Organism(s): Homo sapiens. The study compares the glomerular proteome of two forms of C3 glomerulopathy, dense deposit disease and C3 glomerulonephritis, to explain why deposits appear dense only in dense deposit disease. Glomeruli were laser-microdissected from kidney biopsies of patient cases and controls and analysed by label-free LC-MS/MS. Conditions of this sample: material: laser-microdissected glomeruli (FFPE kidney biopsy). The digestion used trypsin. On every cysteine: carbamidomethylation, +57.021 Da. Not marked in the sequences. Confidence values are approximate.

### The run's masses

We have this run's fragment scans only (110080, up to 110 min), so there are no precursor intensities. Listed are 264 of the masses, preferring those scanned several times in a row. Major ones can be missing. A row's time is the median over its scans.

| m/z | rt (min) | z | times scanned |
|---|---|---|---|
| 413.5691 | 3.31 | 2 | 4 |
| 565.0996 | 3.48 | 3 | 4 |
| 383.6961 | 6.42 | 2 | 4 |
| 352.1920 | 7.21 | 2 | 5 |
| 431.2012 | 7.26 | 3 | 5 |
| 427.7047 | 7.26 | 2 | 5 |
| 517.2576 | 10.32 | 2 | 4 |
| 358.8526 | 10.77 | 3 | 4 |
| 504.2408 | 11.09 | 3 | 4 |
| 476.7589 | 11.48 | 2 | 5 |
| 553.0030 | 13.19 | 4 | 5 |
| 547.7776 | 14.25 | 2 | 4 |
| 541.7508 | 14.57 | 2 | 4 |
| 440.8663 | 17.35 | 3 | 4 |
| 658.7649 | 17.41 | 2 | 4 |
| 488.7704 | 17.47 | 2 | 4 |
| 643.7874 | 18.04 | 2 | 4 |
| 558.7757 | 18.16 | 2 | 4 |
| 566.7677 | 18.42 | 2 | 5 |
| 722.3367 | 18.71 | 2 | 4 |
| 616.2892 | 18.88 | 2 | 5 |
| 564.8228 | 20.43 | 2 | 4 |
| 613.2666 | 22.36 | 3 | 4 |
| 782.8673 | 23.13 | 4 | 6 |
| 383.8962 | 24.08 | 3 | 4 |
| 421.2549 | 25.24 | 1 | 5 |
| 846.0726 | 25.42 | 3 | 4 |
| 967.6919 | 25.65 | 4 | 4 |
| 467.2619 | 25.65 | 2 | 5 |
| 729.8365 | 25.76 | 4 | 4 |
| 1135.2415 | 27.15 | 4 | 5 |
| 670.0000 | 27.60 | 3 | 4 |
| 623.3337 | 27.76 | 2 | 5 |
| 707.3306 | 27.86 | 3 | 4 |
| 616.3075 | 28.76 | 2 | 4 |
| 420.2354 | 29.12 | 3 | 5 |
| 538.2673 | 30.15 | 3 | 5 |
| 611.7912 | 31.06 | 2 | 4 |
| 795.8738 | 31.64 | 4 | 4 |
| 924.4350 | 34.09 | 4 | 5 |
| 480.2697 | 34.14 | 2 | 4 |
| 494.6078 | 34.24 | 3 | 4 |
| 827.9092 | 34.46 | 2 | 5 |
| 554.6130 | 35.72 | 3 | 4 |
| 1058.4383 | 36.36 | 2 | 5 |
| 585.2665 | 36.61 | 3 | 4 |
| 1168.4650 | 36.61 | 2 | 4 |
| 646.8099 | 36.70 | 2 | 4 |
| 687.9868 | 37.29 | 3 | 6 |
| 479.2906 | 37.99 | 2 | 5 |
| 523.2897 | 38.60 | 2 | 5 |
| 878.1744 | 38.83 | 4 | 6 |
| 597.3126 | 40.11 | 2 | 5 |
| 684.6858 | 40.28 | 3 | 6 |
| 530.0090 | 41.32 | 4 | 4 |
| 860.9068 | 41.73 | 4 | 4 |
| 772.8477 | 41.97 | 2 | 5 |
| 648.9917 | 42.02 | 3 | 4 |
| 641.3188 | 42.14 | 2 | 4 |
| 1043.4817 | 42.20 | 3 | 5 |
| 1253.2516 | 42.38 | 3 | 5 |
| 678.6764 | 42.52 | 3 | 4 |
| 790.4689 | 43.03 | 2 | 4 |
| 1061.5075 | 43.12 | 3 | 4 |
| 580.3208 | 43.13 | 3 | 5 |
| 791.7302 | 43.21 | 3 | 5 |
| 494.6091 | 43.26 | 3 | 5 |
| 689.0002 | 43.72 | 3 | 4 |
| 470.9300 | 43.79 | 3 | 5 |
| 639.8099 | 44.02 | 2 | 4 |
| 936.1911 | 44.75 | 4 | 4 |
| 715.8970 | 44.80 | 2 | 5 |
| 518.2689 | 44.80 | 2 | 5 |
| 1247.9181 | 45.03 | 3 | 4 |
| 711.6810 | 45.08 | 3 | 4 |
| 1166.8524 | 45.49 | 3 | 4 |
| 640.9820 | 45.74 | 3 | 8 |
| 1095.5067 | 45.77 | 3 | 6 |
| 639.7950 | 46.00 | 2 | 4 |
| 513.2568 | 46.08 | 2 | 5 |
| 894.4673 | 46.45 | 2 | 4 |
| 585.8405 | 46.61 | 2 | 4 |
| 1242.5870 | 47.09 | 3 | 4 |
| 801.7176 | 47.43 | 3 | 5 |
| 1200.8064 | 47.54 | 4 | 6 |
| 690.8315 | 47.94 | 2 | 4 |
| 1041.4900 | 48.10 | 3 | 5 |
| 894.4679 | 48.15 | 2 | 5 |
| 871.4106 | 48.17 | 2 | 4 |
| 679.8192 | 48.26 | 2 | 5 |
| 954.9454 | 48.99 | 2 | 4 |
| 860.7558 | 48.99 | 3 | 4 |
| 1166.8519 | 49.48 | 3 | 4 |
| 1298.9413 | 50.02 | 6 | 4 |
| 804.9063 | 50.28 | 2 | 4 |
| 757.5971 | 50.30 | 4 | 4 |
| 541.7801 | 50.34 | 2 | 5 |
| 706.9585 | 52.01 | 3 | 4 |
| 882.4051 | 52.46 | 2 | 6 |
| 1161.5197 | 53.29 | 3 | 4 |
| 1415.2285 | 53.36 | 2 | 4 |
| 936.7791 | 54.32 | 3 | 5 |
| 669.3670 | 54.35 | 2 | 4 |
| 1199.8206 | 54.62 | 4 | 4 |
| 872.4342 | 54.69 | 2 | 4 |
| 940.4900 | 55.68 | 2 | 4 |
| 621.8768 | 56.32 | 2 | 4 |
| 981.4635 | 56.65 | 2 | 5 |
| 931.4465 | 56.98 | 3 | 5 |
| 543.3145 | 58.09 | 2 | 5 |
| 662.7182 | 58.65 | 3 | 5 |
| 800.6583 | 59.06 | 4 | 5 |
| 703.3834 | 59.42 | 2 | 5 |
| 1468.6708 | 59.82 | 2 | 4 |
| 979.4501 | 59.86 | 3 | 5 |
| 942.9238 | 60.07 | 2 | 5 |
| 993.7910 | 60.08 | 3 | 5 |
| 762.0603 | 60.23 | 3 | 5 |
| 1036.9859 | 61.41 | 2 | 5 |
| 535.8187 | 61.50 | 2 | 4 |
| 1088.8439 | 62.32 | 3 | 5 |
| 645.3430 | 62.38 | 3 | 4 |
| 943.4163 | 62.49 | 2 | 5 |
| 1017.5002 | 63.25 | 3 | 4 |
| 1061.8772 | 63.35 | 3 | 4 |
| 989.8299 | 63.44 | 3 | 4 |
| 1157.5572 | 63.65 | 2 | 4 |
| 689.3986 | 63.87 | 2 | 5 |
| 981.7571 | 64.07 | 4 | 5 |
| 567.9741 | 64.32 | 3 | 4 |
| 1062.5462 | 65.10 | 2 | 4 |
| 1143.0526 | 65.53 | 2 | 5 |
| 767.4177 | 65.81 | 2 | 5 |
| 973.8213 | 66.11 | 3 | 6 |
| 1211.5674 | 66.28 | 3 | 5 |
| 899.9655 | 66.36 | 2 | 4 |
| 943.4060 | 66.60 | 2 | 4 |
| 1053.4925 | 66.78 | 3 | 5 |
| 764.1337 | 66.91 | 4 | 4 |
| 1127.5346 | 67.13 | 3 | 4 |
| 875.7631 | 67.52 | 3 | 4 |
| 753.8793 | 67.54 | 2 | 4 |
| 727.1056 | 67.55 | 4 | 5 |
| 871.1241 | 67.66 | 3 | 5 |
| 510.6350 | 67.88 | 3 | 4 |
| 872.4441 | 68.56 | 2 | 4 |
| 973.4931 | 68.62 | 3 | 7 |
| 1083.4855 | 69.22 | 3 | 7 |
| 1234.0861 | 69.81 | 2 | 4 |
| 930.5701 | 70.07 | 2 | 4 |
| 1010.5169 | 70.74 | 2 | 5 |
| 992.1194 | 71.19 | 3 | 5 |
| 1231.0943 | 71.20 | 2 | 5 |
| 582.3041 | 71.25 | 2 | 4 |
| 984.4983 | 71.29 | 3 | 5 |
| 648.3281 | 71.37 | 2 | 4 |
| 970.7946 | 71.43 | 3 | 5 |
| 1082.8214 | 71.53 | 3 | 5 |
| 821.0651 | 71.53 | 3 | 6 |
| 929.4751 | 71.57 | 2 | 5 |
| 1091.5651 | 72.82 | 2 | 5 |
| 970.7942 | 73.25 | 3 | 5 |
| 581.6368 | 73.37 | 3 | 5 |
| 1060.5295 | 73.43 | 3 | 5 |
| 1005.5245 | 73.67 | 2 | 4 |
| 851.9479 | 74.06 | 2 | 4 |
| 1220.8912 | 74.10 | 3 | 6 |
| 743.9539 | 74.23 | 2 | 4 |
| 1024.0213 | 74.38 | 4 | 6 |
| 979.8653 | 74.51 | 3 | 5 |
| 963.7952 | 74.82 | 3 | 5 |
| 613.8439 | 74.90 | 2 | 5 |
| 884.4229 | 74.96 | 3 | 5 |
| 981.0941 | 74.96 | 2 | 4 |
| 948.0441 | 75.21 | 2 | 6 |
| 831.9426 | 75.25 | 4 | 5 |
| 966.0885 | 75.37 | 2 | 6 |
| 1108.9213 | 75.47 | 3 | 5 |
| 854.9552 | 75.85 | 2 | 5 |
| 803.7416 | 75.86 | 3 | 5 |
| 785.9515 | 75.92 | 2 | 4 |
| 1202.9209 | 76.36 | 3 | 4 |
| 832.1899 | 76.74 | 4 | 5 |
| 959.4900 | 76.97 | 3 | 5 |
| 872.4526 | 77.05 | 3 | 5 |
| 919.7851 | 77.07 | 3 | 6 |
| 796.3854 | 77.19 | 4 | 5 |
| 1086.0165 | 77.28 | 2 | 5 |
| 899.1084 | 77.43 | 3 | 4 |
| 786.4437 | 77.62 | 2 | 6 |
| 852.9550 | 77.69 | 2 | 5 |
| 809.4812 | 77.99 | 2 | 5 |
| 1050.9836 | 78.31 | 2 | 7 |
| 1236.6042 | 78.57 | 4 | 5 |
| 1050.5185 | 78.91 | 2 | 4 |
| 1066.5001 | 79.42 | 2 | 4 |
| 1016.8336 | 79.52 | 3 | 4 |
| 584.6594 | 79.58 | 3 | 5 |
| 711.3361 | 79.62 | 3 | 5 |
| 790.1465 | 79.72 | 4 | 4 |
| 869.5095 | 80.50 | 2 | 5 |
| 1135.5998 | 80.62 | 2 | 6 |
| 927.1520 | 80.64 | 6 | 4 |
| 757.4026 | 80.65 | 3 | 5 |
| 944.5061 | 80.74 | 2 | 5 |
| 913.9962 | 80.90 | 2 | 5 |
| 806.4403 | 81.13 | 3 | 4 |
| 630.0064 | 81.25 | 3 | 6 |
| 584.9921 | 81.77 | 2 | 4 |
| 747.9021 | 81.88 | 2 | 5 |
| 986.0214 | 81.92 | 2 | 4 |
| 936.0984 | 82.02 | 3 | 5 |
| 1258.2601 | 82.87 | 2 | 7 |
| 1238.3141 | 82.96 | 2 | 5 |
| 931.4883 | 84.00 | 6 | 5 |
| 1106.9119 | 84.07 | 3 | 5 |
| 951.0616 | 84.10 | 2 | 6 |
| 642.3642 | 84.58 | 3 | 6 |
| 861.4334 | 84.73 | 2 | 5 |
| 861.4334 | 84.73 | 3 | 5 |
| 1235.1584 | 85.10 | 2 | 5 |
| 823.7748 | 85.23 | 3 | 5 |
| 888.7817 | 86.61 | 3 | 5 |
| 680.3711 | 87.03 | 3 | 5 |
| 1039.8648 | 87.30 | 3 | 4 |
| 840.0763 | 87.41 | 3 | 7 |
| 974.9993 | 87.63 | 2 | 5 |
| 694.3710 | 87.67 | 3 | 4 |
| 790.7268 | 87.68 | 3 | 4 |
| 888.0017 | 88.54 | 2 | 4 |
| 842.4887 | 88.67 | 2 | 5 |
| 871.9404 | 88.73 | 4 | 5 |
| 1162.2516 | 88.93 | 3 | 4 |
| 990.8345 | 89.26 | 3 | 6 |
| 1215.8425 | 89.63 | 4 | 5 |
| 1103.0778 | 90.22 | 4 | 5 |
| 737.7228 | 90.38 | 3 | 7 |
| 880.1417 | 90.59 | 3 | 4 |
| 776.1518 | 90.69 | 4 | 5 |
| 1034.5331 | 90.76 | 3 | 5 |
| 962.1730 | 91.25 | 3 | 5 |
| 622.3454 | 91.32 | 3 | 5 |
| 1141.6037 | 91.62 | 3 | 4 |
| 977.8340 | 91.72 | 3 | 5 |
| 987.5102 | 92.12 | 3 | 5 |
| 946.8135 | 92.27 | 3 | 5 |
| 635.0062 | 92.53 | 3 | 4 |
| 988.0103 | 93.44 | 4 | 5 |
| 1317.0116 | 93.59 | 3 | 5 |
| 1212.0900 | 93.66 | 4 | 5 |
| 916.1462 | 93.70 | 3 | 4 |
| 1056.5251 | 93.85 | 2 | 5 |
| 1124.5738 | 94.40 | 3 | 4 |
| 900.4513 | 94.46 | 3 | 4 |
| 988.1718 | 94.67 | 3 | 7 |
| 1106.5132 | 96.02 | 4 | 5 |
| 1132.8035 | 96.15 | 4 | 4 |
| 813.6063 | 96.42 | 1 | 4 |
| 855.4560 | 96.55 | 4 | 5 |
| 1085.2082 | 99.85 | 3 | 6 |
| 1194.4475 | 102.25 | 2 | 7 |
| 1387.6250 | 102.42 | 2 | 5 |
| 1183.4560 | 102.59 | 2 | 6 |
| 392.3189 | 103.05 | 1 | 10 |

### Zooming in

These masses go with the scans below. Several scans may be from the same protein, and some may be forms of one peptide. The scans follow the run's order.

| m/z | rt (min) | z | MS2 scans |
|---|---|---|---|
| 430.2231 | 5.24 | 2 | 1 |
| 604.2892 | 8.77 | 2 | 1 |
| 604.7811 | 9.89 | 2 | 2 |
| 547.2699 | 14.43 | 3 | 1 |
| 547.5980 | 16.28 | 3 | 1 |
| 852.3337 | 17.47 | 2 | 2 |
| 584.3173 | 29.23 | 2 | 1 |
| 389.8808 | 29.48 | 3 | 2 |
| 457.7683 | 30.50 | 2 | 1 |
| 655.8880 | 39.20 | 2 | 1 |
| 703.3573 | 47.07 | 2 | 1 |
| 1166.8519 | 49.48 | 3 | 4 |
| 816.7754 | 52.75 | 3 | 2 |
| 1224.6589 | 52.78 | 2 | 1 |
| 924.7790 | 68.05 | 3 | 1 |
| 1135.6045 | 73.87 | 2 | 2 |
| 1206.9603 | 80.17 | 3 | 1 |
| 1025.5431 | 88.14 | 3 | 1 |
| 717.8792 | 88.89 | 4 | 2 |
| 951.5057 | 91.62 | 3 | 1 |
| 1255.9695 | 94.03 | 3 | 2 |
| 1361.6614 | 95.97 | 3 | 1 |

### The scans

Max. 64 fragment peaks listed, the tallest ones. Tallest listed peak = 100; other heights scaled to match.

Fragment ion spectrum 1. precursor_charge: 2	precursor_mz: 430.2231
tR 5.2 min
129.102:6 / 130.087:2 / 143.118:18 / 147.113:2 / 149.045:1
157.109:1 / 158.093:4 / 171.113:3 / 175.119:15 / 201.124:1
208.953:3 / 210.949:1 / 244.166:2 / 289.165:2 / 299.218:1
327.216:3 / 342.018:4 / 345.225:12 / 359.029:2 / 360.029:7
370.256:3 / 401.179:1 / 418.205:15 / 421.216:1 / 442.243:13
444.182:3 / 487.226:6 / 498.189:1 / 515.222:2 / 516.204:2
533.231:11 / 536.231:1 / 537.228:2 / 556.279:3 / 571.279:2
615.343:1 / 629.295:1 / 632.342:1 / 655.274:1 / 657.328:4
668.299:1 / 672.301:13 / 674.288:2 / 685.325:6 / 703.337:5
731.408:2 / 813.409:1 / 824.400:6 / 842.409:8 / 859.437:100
Candidates:
- GIRDNER [0.70]
- anything else [0.30]
Source protein: Gelsolin (GSN, P06396), if the peptide is right
What each peak is: a2 = 143.118, y1-18 = 157.109, y1-17 = 158.093, b2 = 171.113, y1 = 175.119, a3 = 299.218, b3 = 327.216, y3-17 = 401.179, y3 = 418.205, prec-18^2 = 421.216, b4 = 442.243, y4-18 = 515.222, y4-17 = 516.204, y4 = 533.231, b5 = 556.279, a6 = 657.328, b6-17 = 668.299, y5-17 = 672.301, b6 = 685.325, prec = 859.437

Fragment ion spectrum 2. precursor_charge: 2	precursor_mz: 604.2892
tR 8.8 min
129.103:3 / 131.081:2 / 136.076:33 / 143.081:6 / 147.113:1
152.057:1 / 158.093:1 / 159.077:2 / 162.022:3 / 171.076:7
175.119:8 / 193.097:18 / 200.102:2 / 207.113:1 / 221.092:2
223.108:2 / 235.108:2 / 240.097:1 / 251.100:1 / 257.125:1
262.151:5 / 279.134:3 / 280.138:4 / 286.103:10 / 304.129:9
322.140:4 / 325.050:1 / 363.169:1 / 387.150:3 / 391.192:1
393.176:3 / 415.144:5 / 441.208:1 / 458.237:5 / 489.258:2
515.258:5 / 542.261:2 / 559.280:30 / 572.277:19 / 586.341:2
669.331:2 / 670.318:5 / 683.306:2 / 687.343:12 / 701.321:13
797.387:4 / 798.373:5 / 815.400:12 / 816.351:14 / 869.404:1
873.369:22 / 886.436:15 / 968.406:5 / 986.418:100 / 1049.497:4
Candidates:
- ASYAQQPAESR [0.99]
Source protein: Basement membrane-specific heparan sulfate proteoglycan core protein (HSPG2, P98160)
What each peak is: a2 = 131.081, immonium Y = 136.076, y1-17 = 158.093, b2 = 159.077, y1 = 175.119, y2 = 262.151, b3-18 = 304.129, b3 = 322.140, y3 = 391.192, b4 = 393.176, y5-17 = 542.261, y5 = 559.280, y6-18 = 669.331, y6-17 = 670.318, y6 = 687.343, y7-18 = 797.387, y7-17 = 798.373, y7 = 815.400, y8-17 = 869.404, y8 = 886.436, y9 = 1049.497

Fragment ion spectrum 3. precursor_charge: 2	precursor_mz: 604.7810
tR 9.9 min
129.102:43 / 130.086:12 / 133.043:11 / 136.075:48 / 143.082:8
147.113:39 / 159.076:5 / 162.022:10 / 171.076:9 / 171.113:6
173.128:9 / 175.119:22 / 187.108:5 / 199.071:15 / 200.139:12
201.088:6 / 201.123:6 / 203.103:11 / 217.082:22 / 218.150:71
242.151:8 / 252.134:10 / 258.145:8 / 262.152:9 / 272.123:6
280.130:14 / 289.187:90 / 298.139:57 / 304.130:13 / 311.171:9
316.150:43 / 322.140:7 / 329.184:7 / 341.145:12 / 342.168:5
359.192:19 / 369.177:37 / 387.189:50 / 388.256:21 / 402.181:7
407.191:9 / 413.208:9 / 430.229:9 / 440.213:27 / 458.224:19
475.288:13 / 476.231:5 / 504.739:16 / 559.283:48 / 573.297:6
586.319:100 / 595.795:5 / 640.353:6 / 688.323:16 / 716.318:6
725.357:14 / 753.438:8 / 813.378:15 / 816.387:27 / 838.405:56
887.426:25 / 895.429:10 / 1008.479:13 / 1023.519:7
Relative to scan 2, the neutral mass is about 0.98 Da heavier. The peaks in common include scan 2's b2, b3, y1, y2 and y5. Shifted by that mass: scan 2's y6 to 688.323, y7 to 816.387, y8 to 887.426.
Candidates:
- ASYAQQ[+0.9840]PAESR [0.98]
Source protein: Basement membrane-specific heparan sulfate proteoglycan core protein (HSPG2, P98160)
What each peak is: immonium Y = 136.075, b2 = 159.076, y1 = 175.119, y2 = 262.152, b3-18 = 304.130, b3 = 322.140, y5 = 559.283, y6 = 688.323, y7 = 816.387, y8 = 887.426

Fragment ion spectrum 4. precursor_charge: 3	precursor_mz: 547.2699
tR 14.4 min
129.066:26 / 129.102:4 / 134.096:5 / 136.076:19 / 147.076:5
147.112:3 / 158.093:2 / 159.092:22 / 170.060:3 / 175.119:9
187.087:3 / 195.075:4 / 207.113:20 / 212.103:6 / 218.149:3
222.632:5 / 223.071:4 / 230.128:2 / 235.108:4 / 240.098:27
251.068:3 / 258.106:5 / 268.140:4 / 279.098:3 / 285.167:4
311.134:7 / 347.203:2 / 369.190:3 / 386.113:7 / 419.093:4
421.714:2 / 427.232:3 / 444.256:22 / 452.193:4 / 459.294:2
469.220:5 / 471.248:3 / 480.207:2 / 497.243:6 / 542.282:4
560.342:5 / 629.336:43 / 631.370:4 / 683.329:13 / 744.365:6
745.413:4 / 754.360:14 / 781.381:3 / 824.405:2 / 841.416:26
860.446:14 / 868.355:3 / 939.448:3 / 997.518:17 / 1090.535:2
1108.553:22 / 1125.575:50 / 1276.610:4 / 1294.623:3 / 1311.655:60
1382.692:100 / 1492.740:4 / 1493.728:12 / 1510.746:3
Candidates:
- EQAWQRPDGQPATR [0.99]
Source protein: Basement membrane-specific heparan sulfate proteoglycan core protein (HSPG2, P98160)
What each peak is: y1-17 = 158.093, immonium W = 159.092, y1 = 175.119, y4^2 = 222.632, b2-18 = 240.098, b2 = 258.106, internal QR = 285.167, b3-18 = 311.134, y3 = 347.203, internal RPD = 369.190, y4-17 = 427.232, y4 = 444.256, internal WQR = 471.248, internal QRPD = 497.243, internal AWQR = 542.282, y6 = 629.336, y7 = 744.365, b6-18 = 781.381, y8 = 841.416, y9 = 997.518, y10-17 = 1108.553, y10 = 1125.575, y11-17 = 1294.623, y11 = 1311.655, y12 = 1382.692, y13-18 = 1492.740, y13-17 = 1493.728, y13 = 1510.746

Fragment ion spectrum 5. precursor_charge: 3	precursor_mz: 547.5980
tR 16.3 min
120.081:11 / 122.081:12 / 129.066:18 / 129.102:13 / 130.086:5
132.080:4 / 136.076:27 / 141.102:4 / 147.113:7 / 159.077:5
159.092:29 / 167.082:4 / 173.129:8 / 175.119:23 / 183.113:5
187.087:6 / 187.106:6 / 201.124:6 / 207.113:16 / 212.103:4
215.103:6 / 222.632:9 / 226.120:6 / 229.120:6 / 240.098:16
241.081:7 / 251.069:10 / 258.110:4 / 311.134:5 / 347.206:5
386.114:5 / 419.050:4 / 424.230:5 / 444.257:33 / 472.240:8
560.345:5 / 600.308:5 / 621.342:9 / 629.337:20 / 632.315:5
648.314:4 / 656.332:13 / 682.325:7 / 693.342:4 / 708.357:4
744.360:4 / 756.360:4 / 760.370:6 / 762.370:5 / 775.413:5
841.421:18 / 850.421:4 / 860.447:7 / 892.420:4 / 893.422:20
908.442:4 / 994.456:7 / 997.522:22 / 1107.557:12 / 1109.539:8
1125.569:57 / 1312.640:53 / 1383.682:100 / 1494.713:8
Relative to scan 4, this peptide measures about 0.98 Da heavier. Shared peaks include scan 4's y1, y3, y4, y4^2, y6, y7, y8 and y9. Moved by the same mass: that scan's y11 to 1312.640, y12 to 1383.682.
Candidates:
- EQAWQ[+0.9840]RPDGQPATR [0.85]
- anything else [0.15]
Source protein: Basement membrane-specific heparan sulfate proteoglycan core protein (HSPG2, P98160)
What each peak is: immonium W = 159.092, y1 = 175.119, y4^2 = 222.632, internal QP = 226.120, b2-18 = 240.098, b2-17 = 241.081, b2 = 258.110, b3-18 = 311.134, y3 = 347.206, y4 = 444.257, y6 = 629.337, y11-17^2 = 648.314, y7 = 744.360, y13^2 = 756.360, y8 = 841.421, b8-18 = 994.456, y9 = 997.522, y10-17 = 1109.539, y11 = 1312.640, y12 = 1383.682, y13-17 = 1494.713

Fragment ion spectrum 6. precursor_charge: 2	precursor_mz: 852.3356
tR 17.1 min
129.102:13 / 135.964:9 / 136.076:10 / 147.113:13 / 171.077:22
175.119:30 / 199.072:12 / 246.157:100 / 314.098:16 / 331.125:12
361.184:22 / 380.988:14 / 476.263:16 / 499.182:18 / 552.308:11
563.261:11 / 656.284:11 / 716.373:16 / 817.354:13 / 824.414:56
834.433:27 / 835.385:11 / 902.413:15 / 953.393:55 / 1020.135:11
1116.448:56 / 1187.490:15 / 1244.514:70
Candidates:
- ESDQGAYTCEAMN[+0.9840]AR [0.99]
Source protein: Basement membrane-specific heparan sulfate proteoglycan core protein (HSPG2, P98160)
What each peak is: immonium Y = 136.076, y1 = 175.119, b2-18 = 199.072, y2 = 246.157, b3-18 = 314.098, internal SDQ = 331.125, y3 = 361.184, b5-18 = 499.182, y5 = 563.261, y8 = 953.393, y9 = 1116.448, y10 = 1187.490, y11 = 1244.514

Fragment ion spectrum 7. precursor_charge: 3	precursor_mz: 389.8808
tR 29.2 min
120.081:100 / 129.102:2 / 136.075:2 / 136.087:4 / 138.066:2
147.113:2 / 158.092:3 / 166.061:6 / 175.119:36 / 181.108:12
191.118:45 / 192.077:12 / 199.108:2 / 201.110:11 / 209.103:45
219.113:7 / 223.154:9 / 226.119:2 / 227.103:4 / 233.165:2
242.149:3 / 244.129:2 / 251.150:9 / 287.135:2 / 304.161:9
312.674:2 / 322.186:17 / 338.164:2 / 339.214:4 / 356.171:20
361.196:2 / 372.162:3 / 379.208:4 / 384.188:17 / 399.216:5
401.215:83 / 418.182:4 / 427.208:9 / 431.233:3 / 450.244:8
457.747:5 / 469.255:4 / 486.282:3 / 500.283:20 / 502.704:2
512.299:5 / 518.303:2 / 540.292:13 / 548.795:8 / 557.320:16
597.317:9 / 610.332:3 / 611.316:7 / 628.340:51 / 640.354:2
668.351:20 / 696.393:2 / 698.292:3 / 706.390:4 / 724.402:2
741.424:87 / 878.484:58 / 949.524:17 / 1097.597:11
Candidates:
- AFAHLQVPER [0.99]
Source protein: Basement membrane-specific heparan sulfate proteoglycan core protein (HSPG2, P98160)
What each peak is: immonium F = 120.081, y1-17 = 158.092, y1 = 175.119, internal AH-28 = 181.108, a2 = 191.118, internal PE-28 = 199.108, y3^2 = 201.110, internal AH = 209.103, b2 = 219.113, internal HL-28 = 223.154, internal PE = 227.103, internal LQ = 242.149, internal HL = 251.150, y2-17 = 287.135, y2 = 304.161, internal AHL = 322.186, internal FAH = 356.171, internal HLQ = 379.208, y3-17 = 384.188, a4 = 399.216, y3 = 401.215, b4 = 427.208, y7-17^2 = 431.233, internal AHLQ = 450.244, internal FAHL = 469.255, y4 = 500.283, a5 = 512.299, b5 = 540.292, y9^2 = 548.795, y5-18 = 610.332, y5-17 = 611.316, y5 = 628.340, a6 = 640.354, b6 = 668.351, y6-17 = 724.402, y6 = 741.424, y7 = 878.484, y8 = 949.524

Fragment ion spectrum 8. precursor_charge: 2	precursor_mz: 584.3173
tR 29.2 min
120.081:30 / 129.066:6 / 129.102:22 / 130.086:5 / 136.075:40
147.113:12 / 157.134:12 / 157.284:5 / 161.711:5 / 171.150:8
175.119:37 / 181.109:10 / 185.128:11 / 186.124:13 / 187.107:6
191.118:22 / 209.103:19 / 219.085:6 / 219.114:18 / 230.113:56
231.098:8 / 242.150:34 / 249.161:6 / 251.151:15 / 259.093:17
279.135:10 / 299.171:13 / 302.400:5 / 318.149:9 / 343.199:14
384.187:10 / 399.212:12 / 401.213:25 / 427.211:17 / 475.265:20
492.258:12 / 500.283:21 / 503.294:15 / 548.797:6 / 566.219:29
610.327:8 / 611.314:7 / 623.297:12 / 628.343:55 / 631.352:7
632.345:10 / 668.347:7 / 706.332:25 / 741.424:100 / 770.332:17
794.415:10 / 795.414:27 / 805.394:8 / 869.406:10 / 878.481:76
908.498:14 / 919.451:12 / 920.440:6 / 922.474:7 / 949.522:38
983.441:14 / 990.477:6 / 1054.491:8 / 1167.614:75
Same neutral mass as scan 7, at another charge and at about the same time. Shared peaks include scan 7's y1, y3, y4, y5, y6, y7, y8 and y9^2.
Candidates:
- AFAHLQVPER [0.99]
Source protein: Basement membrane-specific heparan sulfate proteoglycan core protein (HSPG2, P98160)
What each peak is: immonium F = 120.081, y1 = 175.119, internal AH-28 = 181.109, a2 = 191.118, internal AH = 209.103, b2 = 219.114, internal LQ = 242.150, internal HL = 251.151, y3-17 = 384.187, a4 = 399.212, y3 = 401.213, b4 = 427.211, y8^2 = 475.265, y4 = 500.283, y9^2 = 548.797, y5-18 = 610.327, y5-17 = 611.314, y5 = 628.343, b6 = 668.347, y6 = 741.424, y7 = 878.481, y8 = 949.522
Probable second peptide in the scan: LANVM[+15.9949]MGPYR [z=2] - b2 = 185.128, b3 = 299.171, y4 = 492.258, y5 = 623.297, y6 = 770.332, y7 = 869.406, y8 = 983.441

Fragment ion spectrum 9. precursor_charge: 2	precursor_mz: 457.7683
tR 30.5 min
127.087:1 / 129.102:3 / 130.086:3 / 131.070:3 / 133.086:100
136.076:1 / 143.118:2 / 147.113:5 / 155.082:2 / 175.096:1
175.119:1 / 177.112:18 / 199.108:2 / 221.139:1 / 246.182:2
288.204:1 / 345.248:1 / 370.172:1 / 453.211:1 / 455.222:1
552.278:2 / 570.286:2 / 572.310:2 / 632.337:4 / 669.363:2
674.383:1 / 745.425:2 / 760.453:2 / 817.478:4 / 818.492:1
Candidates:
- PGSQTVVVK [0.99]
Source protein: Podocalyxin (PODXL, O00592)
What each peak is: a2 = 127.087, y1-18 = 129.102, y1-17 = 130.086, y1 = 147.113, b2 = 155.082, y2 = 246.182, y3 = 345.248, b4 = 370.172, b5-18 = 453.211, b6-18 = 552.278, b6 = 570.286, b7 = 669.363, y7 = 760.453, y8 = 817.478

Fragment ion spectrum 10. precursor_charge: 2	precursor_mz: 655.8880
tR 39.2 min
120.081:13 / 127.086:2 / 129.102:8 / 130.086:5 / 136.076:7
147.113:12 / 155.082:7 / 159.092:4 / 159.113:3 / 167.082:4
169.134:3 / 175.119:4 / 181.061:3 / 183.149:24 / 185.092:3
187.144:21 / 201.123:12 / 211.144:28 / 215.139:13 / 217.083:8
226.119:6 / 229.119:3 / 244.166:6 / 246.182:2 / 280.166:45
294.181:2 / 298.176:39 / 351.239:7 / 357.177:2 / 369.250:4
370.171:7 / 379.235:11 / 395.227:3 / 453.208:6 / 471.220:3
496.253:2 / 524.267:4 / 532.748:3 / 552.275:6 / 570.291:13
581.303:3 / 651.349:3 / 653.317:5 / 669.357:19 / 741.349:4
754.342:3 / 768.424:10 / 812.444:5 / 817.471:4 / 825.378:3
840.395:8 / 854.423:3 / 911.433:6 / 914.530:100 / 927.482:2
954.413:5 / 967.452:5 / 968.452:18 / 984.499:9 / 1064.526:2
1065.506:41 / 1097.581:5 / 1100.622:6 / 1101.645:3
Compared with scan 9, the neutral mass is about 396.24 Da heavier. The peaks in common include that scan's y1, y2 and y8.
Candidates:
- [+26.0157]-LASVPGSQTVVVK [0.90]
Source protein: Podocalyxin (PODXL, O00592)
What each peak is: internal PG-28 = 127.086, y1-18 = 129.102, y1-17 = 130.086, y1 = 147.113, internal PG = 155.082, a2 = 183.149, internal TV = 201.123, b2 = 211.144, y2 = 246.182, b3-18 = 280.166, b3 = 298.176, internal PGSQ = 370.171, b4-18 = 379.235, internal PGSQT = 471.220, internal PGSQTV = 570.291, y8 = 817.471, y9 = 914.530, y11 = 1100.622

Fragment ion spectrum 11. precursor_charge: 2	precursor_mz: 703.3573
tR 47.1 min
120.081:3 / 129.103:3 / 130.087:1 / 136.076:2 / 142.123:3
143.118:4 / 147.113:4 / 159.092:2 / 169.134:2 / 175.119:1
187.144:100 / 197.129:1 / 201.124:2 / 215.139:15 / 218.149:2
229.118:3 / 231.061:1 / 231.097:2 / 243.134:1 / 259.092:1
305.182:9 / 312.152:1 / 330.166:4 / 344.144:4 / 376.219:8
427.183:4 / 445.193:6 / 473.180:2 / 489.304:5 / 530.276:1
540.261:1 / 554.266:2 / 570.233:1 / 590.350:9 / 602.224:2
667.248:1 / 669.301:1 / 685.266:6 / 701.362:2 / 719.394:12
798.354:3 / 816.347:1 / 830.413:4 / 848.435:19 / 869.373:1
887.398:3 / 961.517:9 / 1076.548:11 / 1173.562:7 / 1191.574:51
Candidates:
- TIDDLEETLASAK [0.99]
Source protein: Isoform 2 of Tropomyosin beta chain (TPM2, P07951-2) (or a close relative)
What each peak is: y1-18 = 129.103, y1-17 = 130.087, y1 = 147.113, a2 = 187.144, b2-18 = 197.129, y2-17 = 201.124, b2 = 215.139, y2 = 218.149, internal ID = 229.118, internal DD = 231.061, internal ET = 231.097, internal LE = 243.134, internal EE = 259.092, y3 = 305.182, b3-18 = 312.152, b3 = 330.166, internal IDD = 344.144, y4 = 376.219, b4-18 = 427.183, b4 = 445.193, y5 = 489.304, b5-18 = 540.261, y6 = 590.350, y7 = 719.394, b7-18 = 798.354, y8 = 848.435, y9 = 961.517, y10 = 1076.548, y11-18 = 1173.562, y11 = 1191.574

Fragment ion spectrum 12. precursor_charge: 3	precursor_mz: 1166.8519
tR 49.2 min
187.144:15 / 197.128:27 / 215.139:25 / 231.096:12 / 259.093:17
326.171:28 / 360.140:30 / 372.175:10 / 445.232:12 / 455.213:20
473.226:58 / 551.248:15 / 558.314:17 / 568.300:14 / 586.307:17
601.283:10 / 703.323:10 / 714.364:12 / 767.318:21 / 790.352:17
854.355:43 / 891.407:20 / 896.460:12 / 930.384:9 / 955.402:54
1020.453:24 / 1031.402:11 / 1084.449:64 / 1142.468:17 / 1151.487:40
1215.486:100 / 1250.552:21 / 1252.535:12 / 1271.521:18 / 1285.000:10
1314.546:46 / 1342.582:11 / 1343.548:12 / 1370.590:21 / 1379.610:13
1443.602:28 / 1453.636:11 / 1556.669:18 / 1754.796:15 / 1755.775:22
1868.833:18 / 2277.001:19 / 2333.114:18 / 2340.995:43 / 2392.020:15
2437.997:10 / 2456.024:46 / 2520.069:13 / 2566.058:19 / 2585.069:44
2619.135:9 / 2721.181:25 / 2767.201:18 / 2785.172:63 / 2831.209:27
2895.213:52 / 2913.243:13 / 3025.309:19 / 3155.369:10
Candidates:
- LTEELQTVEN[+0.9840]GYHDNPTLEVMETSSEM[+15.9949]QEK [0.95]
Source protein: Podocalyxin (PODXL, O00592)
What each peak is: a2 = 187.144, b2-18 = 197.128, b2 = 215.139, internal TE = 231.096, internal EE = 259.093, b3-18 = 326.171, internal TEE = 360.140, internal EEL = 372.175, a4 = 445.232, b4-18 = 455.213, b4 = 473.226, y4 = 551.248, a5 = 558.314, b5-18 = 568.300, b5 = 586.307, y6-64 = 703.323, b6 = 714.364, y6 = 767.318, y7 = 854.355, y8-64 = 891.407, b8-18 = 896.460, y8 = 955.402, y9-64 = 1020.453, y9 = 1084.449, y10-64 = 1151.487, y10 = 1215.486, y11-64 = 1250.552, y11 = 1314.546, y23^2 = 1342.582, y12 = 1443.602, y13 = 1556.669, y15 = 1754.796, y16 = 1868.833, y20-64 = 2277.001, y20 = 2340.995, y21-64 = 2392.020, y21-18 = 2437.997, y21 = 2456.024, y22 = 2585.069, y24-64 = 2721.181, y24-18 = 2767.201, y24 = 2785.172, y25-18 = 2895.213, y25 = 2913.243, y27 = 3155.369

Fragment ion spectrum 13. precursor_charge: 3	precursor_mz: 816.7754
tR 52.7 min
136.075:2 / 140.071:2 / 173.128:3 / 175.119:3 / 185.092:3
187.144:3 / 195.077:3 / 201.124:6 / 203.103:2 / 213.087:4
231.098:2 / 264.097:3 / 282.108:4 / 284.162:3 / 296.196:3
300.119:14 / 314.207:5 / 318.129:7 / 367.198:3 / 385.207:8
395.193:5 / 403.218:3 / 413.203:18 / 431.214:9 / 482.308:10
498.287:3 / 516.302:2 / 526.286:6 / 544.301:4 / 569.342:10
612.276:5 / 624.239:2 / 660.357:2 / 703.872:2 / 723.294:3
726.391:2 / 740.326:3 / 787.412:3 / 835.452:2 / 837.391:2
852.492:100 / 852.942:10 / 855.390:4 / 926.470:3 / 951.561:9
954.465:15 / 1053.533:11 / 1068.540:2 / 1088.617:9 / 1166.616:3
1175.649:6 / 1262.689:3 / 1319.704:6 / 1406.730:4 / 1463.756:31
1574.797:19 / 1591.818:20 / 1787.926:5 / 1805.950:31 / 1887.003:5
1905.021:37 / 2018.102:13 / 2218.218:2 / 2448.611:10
Candidates:
- ETSLIVTIQGSGSSHVPSVSPPIR [0.99]
Source protein: Basement membrane-specific heparan sulfate proteoglycan core protein (HSPG2, P98160)
What each peak is: internal SL-28 = 173.128, y1 = 175.119, internal PS = 185.092, internal SL = 201.124, a2 = 203.103, b2-18 = 213.087, b2 = 231.098, internal VPS = 284.162, internal SLI-18 = 296.196, b3-18 = 300.119, internal SLI = 314.207, b3 = 318.129, a4 = 403.218, b4-18 = 413.203, b4 = 431.214, y4 = 482.308, a5 = 516.302, b5-18 = 526.286, b5 = 544.301, y5 = 569.342, y13^2 = 660.357, y14^2 = 703.872, y16-18^2 = 787.412, y8 = 852.492, y9 = 951.561, y10 = 1088.617, y11 = 1175.649, y12 = 1262.689, y13 = 1319.704, y14 = 1406.730, y15 = 1463.756, y16-17 = 1574.797, y16 = 1591.818, y18-18 = 1787.926, y18 = 1805.950, y19-18 = 1887.003, y19 = 1905.021, y20 = 2018.102, y22 = 2218.218

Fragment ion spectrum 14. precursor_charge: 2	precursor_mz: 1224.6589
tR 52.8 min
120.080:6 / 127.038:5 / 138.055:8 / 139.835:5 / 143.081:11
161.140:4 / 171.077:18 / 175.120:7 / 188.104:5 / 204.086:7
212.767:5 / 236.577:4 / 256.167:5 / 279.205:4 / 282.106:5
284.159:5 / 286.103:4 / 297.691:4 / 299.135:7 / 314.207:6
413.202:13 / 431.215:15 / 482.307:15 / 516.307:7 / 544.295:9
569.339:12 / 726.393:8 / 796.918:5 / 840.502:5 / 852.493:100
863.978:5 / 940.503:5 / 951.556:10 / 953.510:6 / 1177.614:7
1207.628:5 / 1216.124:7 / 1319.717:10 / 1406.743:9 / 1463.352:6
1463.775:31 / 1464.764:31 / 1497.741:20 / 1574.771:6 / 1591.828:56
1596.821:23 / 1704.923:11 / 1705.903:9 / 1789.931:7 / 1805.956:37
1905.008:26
The same neutral mass as scan 13, at another charge and at about the same time. The peaks in common include that scan's y8, y9, y13, y14, y15, y16, y18 and y19.
Candidates:
- ETSLIVTIQGSGSSHVPSVSPPIR [0.99]
Source protein: Basement membrane-specific heparan sulfate proteoglycan core protein (HSPG2, P98160)
What each peak is: y1 = 175.120, internal VPS = 284.159, internal SLI = 314.207, b4-18 = 413.202, b4 = 431.215, y4 = 482.307, a5 = 516.307, b5 = 544.295, y5 = 569.339, b7-18 = 726.393, y8 = 852.493, b19^2 = 940.503, y9 = 951.556, prec-17^2 = 1216.124, y13 = 1319.717, y14 = 1406.743, y15 = 1463.775, b15 = 1497.741, y16-17 = 1574.771, y16 = 1591.828, b16 = 1596.821, y17 = 1704.923, y18 = 1805.956, y19 = 1905.008

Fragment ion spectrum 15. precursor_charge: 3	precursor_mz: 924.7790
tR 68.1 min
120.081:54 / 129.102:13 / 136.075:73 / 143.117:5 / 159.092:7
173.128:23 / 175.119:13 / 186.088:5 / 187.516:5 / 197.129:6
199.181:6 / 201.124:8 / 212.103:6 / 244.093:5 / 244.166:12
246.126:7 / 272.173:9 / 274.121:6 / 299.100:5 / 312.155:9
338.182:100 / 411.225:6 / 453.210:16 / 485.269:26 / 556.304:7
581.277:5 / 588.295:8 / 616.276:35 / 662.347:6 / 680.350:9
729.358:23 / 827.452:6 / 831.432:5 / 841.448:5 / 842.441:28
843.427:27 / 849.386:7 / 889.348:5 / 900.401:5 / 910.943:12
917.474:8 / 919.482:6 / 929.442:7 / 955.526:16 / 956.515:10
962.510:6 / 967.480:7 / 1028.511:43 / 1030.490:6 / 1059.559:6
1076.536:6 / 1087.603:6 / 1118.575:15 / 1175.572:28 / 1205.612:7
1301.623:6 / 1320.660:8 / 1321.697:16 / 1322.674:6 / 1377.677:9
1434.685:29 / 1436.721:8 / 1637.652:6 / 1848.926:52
Candidates:
- VPVDPATYGQFYGGDSYIILYN[+0.9840]YR [0.99]
Source protein: Gelsolin (GSN, P06396)
What each peak is: immonium F = 120.081, immonium Y = 136.075, y1 = 175.119, internal GQ = 186.088, b2 = 197.129, internal PVD = 312.155, y2 = 338.182, b4 = 411.225, y3 = 453.210, y4 = 616.276, b7-18 = 662.347, b7 = 680.350, y5 = 729.358, y6 = 842.441, b8 = 843.427, y7 = 955.526, b10 = 1028.511, y8 = 1118.575, b11 = 1175.572, y9 = 1205.612, y10 = 1320.660, y11 = 1377.677, y12 = 1434.685

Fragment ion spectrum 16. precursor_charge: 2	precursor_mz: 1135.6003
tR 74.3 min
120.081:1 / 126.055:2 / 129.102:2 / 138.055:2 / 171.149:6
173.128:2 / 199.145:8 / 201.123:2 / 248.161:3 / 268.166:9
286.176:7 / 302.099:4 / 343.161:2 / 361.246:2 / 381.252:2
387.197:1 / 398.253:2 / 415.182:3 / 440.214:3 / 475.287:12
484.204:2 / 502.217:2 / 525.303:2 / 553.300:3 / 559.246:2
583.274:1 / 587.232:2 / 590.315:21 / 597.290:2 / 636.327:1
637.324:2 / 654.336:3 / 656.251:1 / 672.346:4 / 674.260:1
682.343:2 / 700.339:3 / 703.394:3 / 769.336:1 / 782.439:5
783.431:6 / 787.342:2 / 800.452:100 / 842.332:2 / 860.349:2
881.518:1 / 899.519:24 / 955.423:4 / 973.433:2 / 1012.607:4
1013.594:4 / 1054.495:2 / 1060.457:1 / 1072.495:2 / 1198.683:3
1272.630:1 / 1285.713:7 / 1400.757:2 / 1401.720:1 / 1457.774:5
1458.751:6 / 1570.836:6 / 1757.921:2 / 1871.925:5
Candidates:
- VVSLN[+0.9840]GELGDSWIVPLDNLTK [0.90]
Source protein: Podocalyxin (PODXL, O00592)
What each peak is: y1-18 = 129.102, a2 = 171.149, internal SL-28 = 173.128, b2 = 199.145, internal SL = 201.123, y2 = 248.161, b3-18 = 268.166, b3 = 286.176, internal N[+0.9840]GE = 302.099, internal LDN = 343.161, y3 = 361.246, b4-18 = 381.252, internal LN[+0.9840]GE = 415.182, internal PLDN = 440.214, y4 = 475.287, b6-18 = 553.300, y5 = 590.315, b7-18 = 682.343, b7 = 700.339, y6 = 703.394, y7-18 = 782.439, y7-17 = 783.431, y7 = 800.452, y8-18 = 881.518, y8 = 899.519, y9 = 1012.607, b11-18 = 1054.495, b11 = 1072.495, y10 = 1198.683, y11 = 1285.713, y12 = 1400.757, y13 = 1457.774, y14 = 1570.836, y17 = 1871.925

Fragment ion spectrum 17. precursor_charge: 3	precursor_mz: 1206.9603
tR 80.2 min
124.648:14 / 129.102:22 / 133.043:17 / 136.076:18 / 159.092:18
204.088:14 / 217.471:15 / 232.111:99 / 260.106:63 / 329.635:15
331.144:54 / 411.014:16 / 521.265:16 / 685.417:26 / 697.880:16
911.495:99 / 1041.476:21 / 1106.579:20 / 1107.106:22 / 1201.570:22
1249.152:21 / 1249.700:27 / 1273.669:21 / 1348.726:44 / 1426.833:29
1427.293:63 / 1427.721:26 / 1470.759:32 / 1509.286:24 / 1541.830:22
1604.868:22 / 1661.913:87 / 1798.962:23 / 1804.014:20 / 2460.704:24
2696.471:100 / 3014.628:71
Candidates:
- CVASNAYGVAQSVVN[+0.9840]LSVHGPPTVSVLPEGPVWVK [0.50]
- anything else [0.50]
Source protein: Basement membrane-specific heparan sulfate proteoglycan core protein (HSPG2, P98160), if the peptide is right
What each peak is: y1-18 = 129.102, a1 = 133.043, immonium Y = 136.076, immonium W = 159.092, a2 = 232.111, b2 = 260.106, b3 = 331.144, y8 = 911.495, y21^2 = 1107.106, y24^2 = 1249.700, y28^2 = 1427.293, y16 = 1661.913, y17 = 1798.962

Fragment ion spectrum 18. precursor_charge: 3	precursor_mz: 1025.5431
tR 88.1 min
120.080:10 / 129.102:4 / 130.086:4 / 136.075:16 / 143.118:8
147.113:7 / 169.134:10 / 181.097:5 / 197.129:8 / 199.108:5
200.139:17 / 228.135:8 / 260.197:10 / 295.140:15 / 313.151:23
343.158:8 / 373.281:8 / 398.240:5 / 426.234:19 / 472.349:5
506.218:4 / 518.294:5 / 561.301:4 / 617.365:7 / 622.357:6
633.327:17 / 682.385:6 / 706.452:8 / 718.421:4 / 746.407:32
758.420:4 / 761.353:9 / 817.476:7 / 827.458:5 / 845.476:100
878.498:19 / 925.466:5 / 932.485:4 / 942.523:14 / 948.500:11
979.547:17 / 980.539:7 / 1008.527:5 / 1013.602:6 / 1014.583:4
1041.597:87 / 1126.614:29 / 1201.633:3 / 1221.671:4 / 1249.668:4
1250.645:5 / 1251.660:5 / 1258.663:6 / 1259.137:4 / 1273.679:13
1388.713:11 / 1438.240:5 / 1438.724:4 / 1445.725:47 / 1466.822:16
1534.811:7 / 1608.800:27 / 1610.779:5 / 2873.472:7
Candidates:
- VEK[+14.0157]FDLVPVPTNLYGDFFTGDAYVILK [0.70]
- VE[+14.0157]KFDLVPVPTNLYGDFFTGDAYVILK [0.15]
- anything else [0.15]
Too few site-determining ions to place the modification firmly.
Source protein: Gelsolin (GSN, P06396)
What each peak is for the first candidate: immonium F = 120.080, y1-18 = 129.102, y1-17 = 130.086, immonium Y = 136.075, y1 = 147.113, internal VP-28 = 169.134, internal PT-18 = 181.097, internal VP = 197.129, internal PT = 199.108, internal NL-28 = 200.139, internal NL = 228.135, y2 = 260.197, internal PTN-18 = 295.140, internal PTN = 313.151, y3 = 373.281, internal PTNL = 426.234, y4 = 472.349, b4 = 518.294, internal PVPTNL = 622.357, b5 = 633.327, y6 = 706.452, b6 = 746.407, a7 = 817.476, b7-18 = 827.458, b7 = 845.476, y8 = 878.498, b8 = 942.523, y9 = 979.547, a9 = 1013.602, b9 = 1041.597, y10 = 1126.614, y11 = 1273.679, y12 = 1388.713, y13 = 1445.725, b13 = 1466.822, y14 = 1608.800

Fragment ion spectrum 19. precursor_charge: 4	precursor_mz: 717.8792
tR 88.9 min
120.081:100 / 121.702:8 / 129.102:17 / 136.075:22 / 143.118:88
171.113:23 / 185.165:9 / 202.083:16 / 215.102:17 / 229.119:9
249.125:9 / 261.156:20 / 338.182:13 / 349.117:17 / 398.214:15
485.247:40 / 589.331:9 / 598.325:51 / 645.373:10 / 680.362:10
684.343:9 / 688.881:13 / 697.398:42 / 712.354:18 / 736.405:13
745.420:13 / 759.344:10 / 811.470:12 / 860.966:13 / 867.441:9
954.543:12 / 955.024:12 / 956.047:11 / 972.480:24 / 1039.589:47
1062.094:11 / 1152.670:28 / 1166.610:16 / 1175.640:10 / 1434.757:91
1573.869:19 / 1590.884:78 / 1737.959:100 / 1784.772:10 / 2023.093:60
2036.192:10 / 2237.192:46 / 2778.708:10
Candidates:
- GISNM[+15.9949]LDVN[+0.9840]GLFTLSHITQLVLSHNK [0.75]
- anything else [0.25]
Source protein: Ras suppressor protein 1 (RSU1, Q15404), if the peptide is right
What each peak is: immonium F = 120.081, y1-18 = 129.102, a2 = 143.118, b2 = 171.113, internal SN = 202.083, internal DV = 215.102, internal LD = 229.119, internal FT = 249.125, y2 = 261.156, internal LSH = 338.182, internal SNM[+15.9949] = 349.117, y3 = 398.214, y4 = 485.247, y5 = 598.325, y11^2 = 645.373, y12^2 = 688.881, y6 = 697.398, y13^2 = 745.420, y15-17^2 = 860.966, y17^2 = 954.543, y9 = 1039.589, y10 = 1152.670, y21^2 = 1175.640, prec^2 = 1434.757, y14-17 = 1573.869, y14 = 1590.884, y15 = 1737.959, y18 = 2023.093, y20 = 2237.192

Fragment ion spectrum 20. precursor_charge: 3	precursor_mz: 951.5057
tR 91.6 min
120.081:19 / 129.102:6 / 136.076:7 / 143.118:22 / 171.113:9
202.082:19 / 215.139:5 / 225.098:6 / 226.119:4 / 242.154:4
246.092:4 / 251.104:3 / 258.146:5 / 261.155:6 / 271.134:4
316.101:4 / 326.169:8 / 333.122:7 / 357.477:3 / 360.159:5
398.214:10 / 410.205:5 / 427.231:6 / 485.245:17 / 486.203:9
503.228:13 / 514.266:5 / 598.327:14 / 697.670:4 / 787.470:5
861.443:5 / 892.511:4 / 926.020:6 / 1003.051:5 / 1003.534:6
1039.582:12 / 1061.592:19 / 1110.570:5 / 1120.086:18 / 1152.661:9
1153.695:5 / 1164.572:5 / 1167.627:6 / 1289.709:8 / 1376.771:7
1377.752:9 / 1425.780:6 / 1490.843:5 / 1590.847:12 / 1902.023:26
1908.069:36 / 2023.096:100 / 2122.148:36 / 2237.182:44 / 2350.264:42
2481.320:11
Candidates:
- GISNMLDVN[+0.9840]GLFTLSHITQLVLSHNK [0.90]
Source protein: Ras suppressor protein 1 (RSU1, Q15404)
What each peak is: immonium F = 120.081, y1-18 = 129.102, a2 = 143.118, b2 = 171.113, internal SN = 202.082, internal TL = 215.139, internal SH = 225.098, internal NM = 246.092, b3 = 258.146, y2 = 261.155, internal SNM = 333.122, internal MLD = 360.159, y3 = 398.214, y4 = 485.245, b5-17 = 486.203, b5 = 503.228, y5 = 598.327, y16^2 = 926.020, y18-18^2 = 1003.051, y18-17^2 = 1003.534, y9 = 1039.582, y19^2 = 1061.592, y20-17^2 = 1110.570, y10 = 1152.661, y11 = 1289.709, y12 = 1376.771, y17 = 1908.069, y18 = 2023.096, y19 = 2122.148, y20 = 2237.182, y21 = 2350.264, y22 = 2481.320

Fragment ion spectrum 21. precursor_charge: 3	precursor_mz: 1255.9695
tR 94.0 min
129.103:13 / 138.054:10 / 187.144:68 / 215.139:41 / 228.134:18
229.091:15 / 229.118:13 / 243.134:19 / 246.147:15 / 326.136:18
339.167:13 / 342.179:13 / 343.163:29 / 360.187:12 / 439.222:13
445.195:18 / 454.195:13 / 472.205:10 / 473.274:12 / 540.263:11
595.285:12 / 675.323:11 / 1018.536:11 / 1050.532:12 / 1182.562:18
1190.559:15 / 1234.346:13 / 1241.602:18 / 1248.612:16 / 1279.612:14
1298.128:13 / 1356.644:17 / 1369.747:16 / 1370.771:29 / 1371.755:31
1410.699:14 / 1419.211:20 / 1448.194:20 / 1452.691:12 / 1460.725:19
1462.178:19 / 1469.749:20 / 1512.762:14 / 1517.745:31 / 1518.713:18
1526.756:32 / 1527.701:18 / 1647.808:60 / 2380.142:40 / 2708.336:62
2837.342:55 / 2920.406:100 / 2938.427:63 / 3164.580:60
Candidates: no reliable match

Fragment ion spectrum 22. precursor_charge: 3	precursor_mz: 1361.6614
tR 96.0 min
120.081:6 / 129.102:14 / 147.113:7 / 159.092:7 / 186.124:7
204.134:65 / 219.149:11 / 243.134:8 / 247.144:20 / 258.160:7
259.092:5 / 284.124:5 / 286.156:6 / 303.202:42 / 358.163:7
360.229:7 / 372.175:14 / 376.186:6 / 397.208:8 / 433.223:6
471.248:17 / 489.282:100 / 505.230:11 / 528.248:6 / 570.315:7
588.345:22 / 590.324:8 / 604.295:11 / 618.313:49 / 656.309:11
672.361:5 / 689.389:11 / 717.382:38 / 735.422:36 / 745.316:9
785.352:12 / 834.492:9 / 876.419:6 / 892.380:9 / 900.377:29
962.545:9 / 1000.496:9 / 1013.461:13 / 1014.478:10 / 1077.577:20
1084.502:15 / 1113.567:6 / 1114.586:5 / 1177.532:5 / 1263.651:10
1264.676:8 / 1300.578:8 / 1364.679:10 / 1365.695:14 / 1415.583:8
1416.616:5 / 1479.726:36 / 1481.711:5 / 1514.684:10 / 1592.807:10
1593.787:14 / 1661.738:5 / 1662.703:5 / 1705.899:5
Candidates:
- FVIEEVPGELM[+15.9949]QEDLATDDVMLLDTWDQVFVWVGK [0.55]
- FVIEEVPGELMQEDLATDDVM[+15.9949]LLDTWDQVFVWVGK [0.45]
Too few site-determining ions to place the modification firmly.
Source protein: Gelsolin (GSN, P06396)
What each peak is for the first candidate: immonium F = 120.081, y1-18 = 129.102, y1 = 147.113, immonium W = 159.092, y2-18 = 186.124, y2 = 204.134, a2 = 219.149, internal IE = 243.134, b2 = 247.144, internal VW-28 = 258.160, internal EE = 259.092, internal PGE = 284.124, internal VW = 286.156, y3 = 303.202, internal EEV = 358.163, b3 = 360.229, internal IEE = 372.175, internal PGEL = 397.208, internal FVW = 433.223, internal VIEE = 471.248, y4 = 489.282, y5 = 588.345, b5 = 618.313, a6 = 689.389, b6 = 717.382, y6 = 735.422, y7 = 834.492, y8 = 962.545, b9 = 1000.496, y9 = 1077.577, y10 = 1263.651, y12 = 1479.726, y13 = 1592.807, y14 = 1705.899

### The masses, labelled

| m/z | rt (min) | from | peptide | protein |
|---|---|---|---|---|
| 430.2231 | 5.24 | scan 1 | GIRDNER (uncertain) | GSN, if the peptide is right |
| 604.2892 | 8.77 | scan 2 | ASYAQQPAESR | HSPG2 |
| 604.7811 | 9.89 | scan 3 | ASYAQQ[+0.9840]PAESR | HSPG2 |
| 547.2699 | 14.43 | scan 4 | EQAWQRPDGQPATR | HSPG2 |
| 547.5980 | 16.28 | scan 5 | EQAWQ[+0.9840]RPDGQPATR | HSPG2 |
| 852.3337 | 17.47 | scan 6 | ESDQGAYTCEAMN[+0.9840]AR | HSPG2 |
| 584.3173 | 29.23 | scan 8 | AFAHLQVPER | HSPG2 |
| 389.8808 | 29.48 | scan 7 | AFAHLQVPER | HSPG2 |
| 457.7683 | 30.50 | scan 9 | PGSQTVVVK | PODXL |
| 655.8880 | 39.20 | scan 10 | [+26.0157]-LASVPGSQTVVVK | PODXL |
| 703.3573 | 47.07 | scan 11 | TIDDLEETLASAK | TPM2 (or a close relative) |
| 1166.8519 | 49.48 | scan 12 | LTEELQTVEN[+0.9840]GYHDNPTLEVMETSSEM[+15.9949]QEK | PODXL |
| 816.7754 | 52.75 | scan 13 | ETSLIVTIQGSGSSHVPSVSPPIR | HSPG2 |
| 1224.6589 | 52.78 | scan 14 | ETSLIVTIQGSGSSHVPSVSPPIR | HSPG2 |
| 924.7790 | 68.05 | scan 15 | VPVDPATYGQFYGGDSYIILYN[+0.9840]YR | GSN |
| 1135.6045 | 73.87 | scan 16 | VVSLN[+0.9840]GELGDSWIVPLDNLTK | PODXL |
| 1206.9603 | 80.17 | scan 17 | CVASNAYGVAQSVVN[+0.9840]LSVHGPPTVSVLPEGPVWVK (uncertain) | HSPG2, if the peptide is right |
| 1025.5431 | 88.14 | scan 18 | VEK[+14.0157]FDLVPVPTNLYGDFFTGDAYVILK (site uncertain) | GSN |
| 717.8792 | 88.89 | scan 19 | GISNM[+15.9949]LDVN[+0.9840]GLFTLSHITQLVLSHNK (uncertain) | RSU1, if the peptide is right |
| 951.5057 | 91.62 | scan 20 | GISNMLDVN[+0.9840]GLFTLSHITQLVLSHNK | RSU1 |
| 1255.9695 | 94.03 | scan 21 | unknown | - |
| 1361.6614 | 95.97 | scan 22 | FVIEEVPGELM[+15.9949]QEDLATDDVMLLDTWDQVFVWVGK (site uncertain) | GSN |

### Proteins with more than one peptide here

- Scans 2, 3, 4, 5, 6, 7, 8, 13 and 14: 5 peptides of Basement membrane-specific heparan sulfate proteoglycan core protein (HSPG2, P98160). These scans cover residues 471-485, 1061-1074, 1091-1101, 2610-2633 and 3652-3661 of its 4391 residues. Scan 17 may belong here too.
- Scans 9, 10, 12 and 16: 4 peptides of Podocalyxin (PODXL, O00592). These scans cover residues 399-411, 496-525 and 527-547 of its 558 residues.
- Scans 15, 18 and 22: 3 peptides of Gelsolin (GSN, P06396). These scans cover residues 73-99, 458-481 and 679-713 of its 782 residues. Scan 1 may belong here too.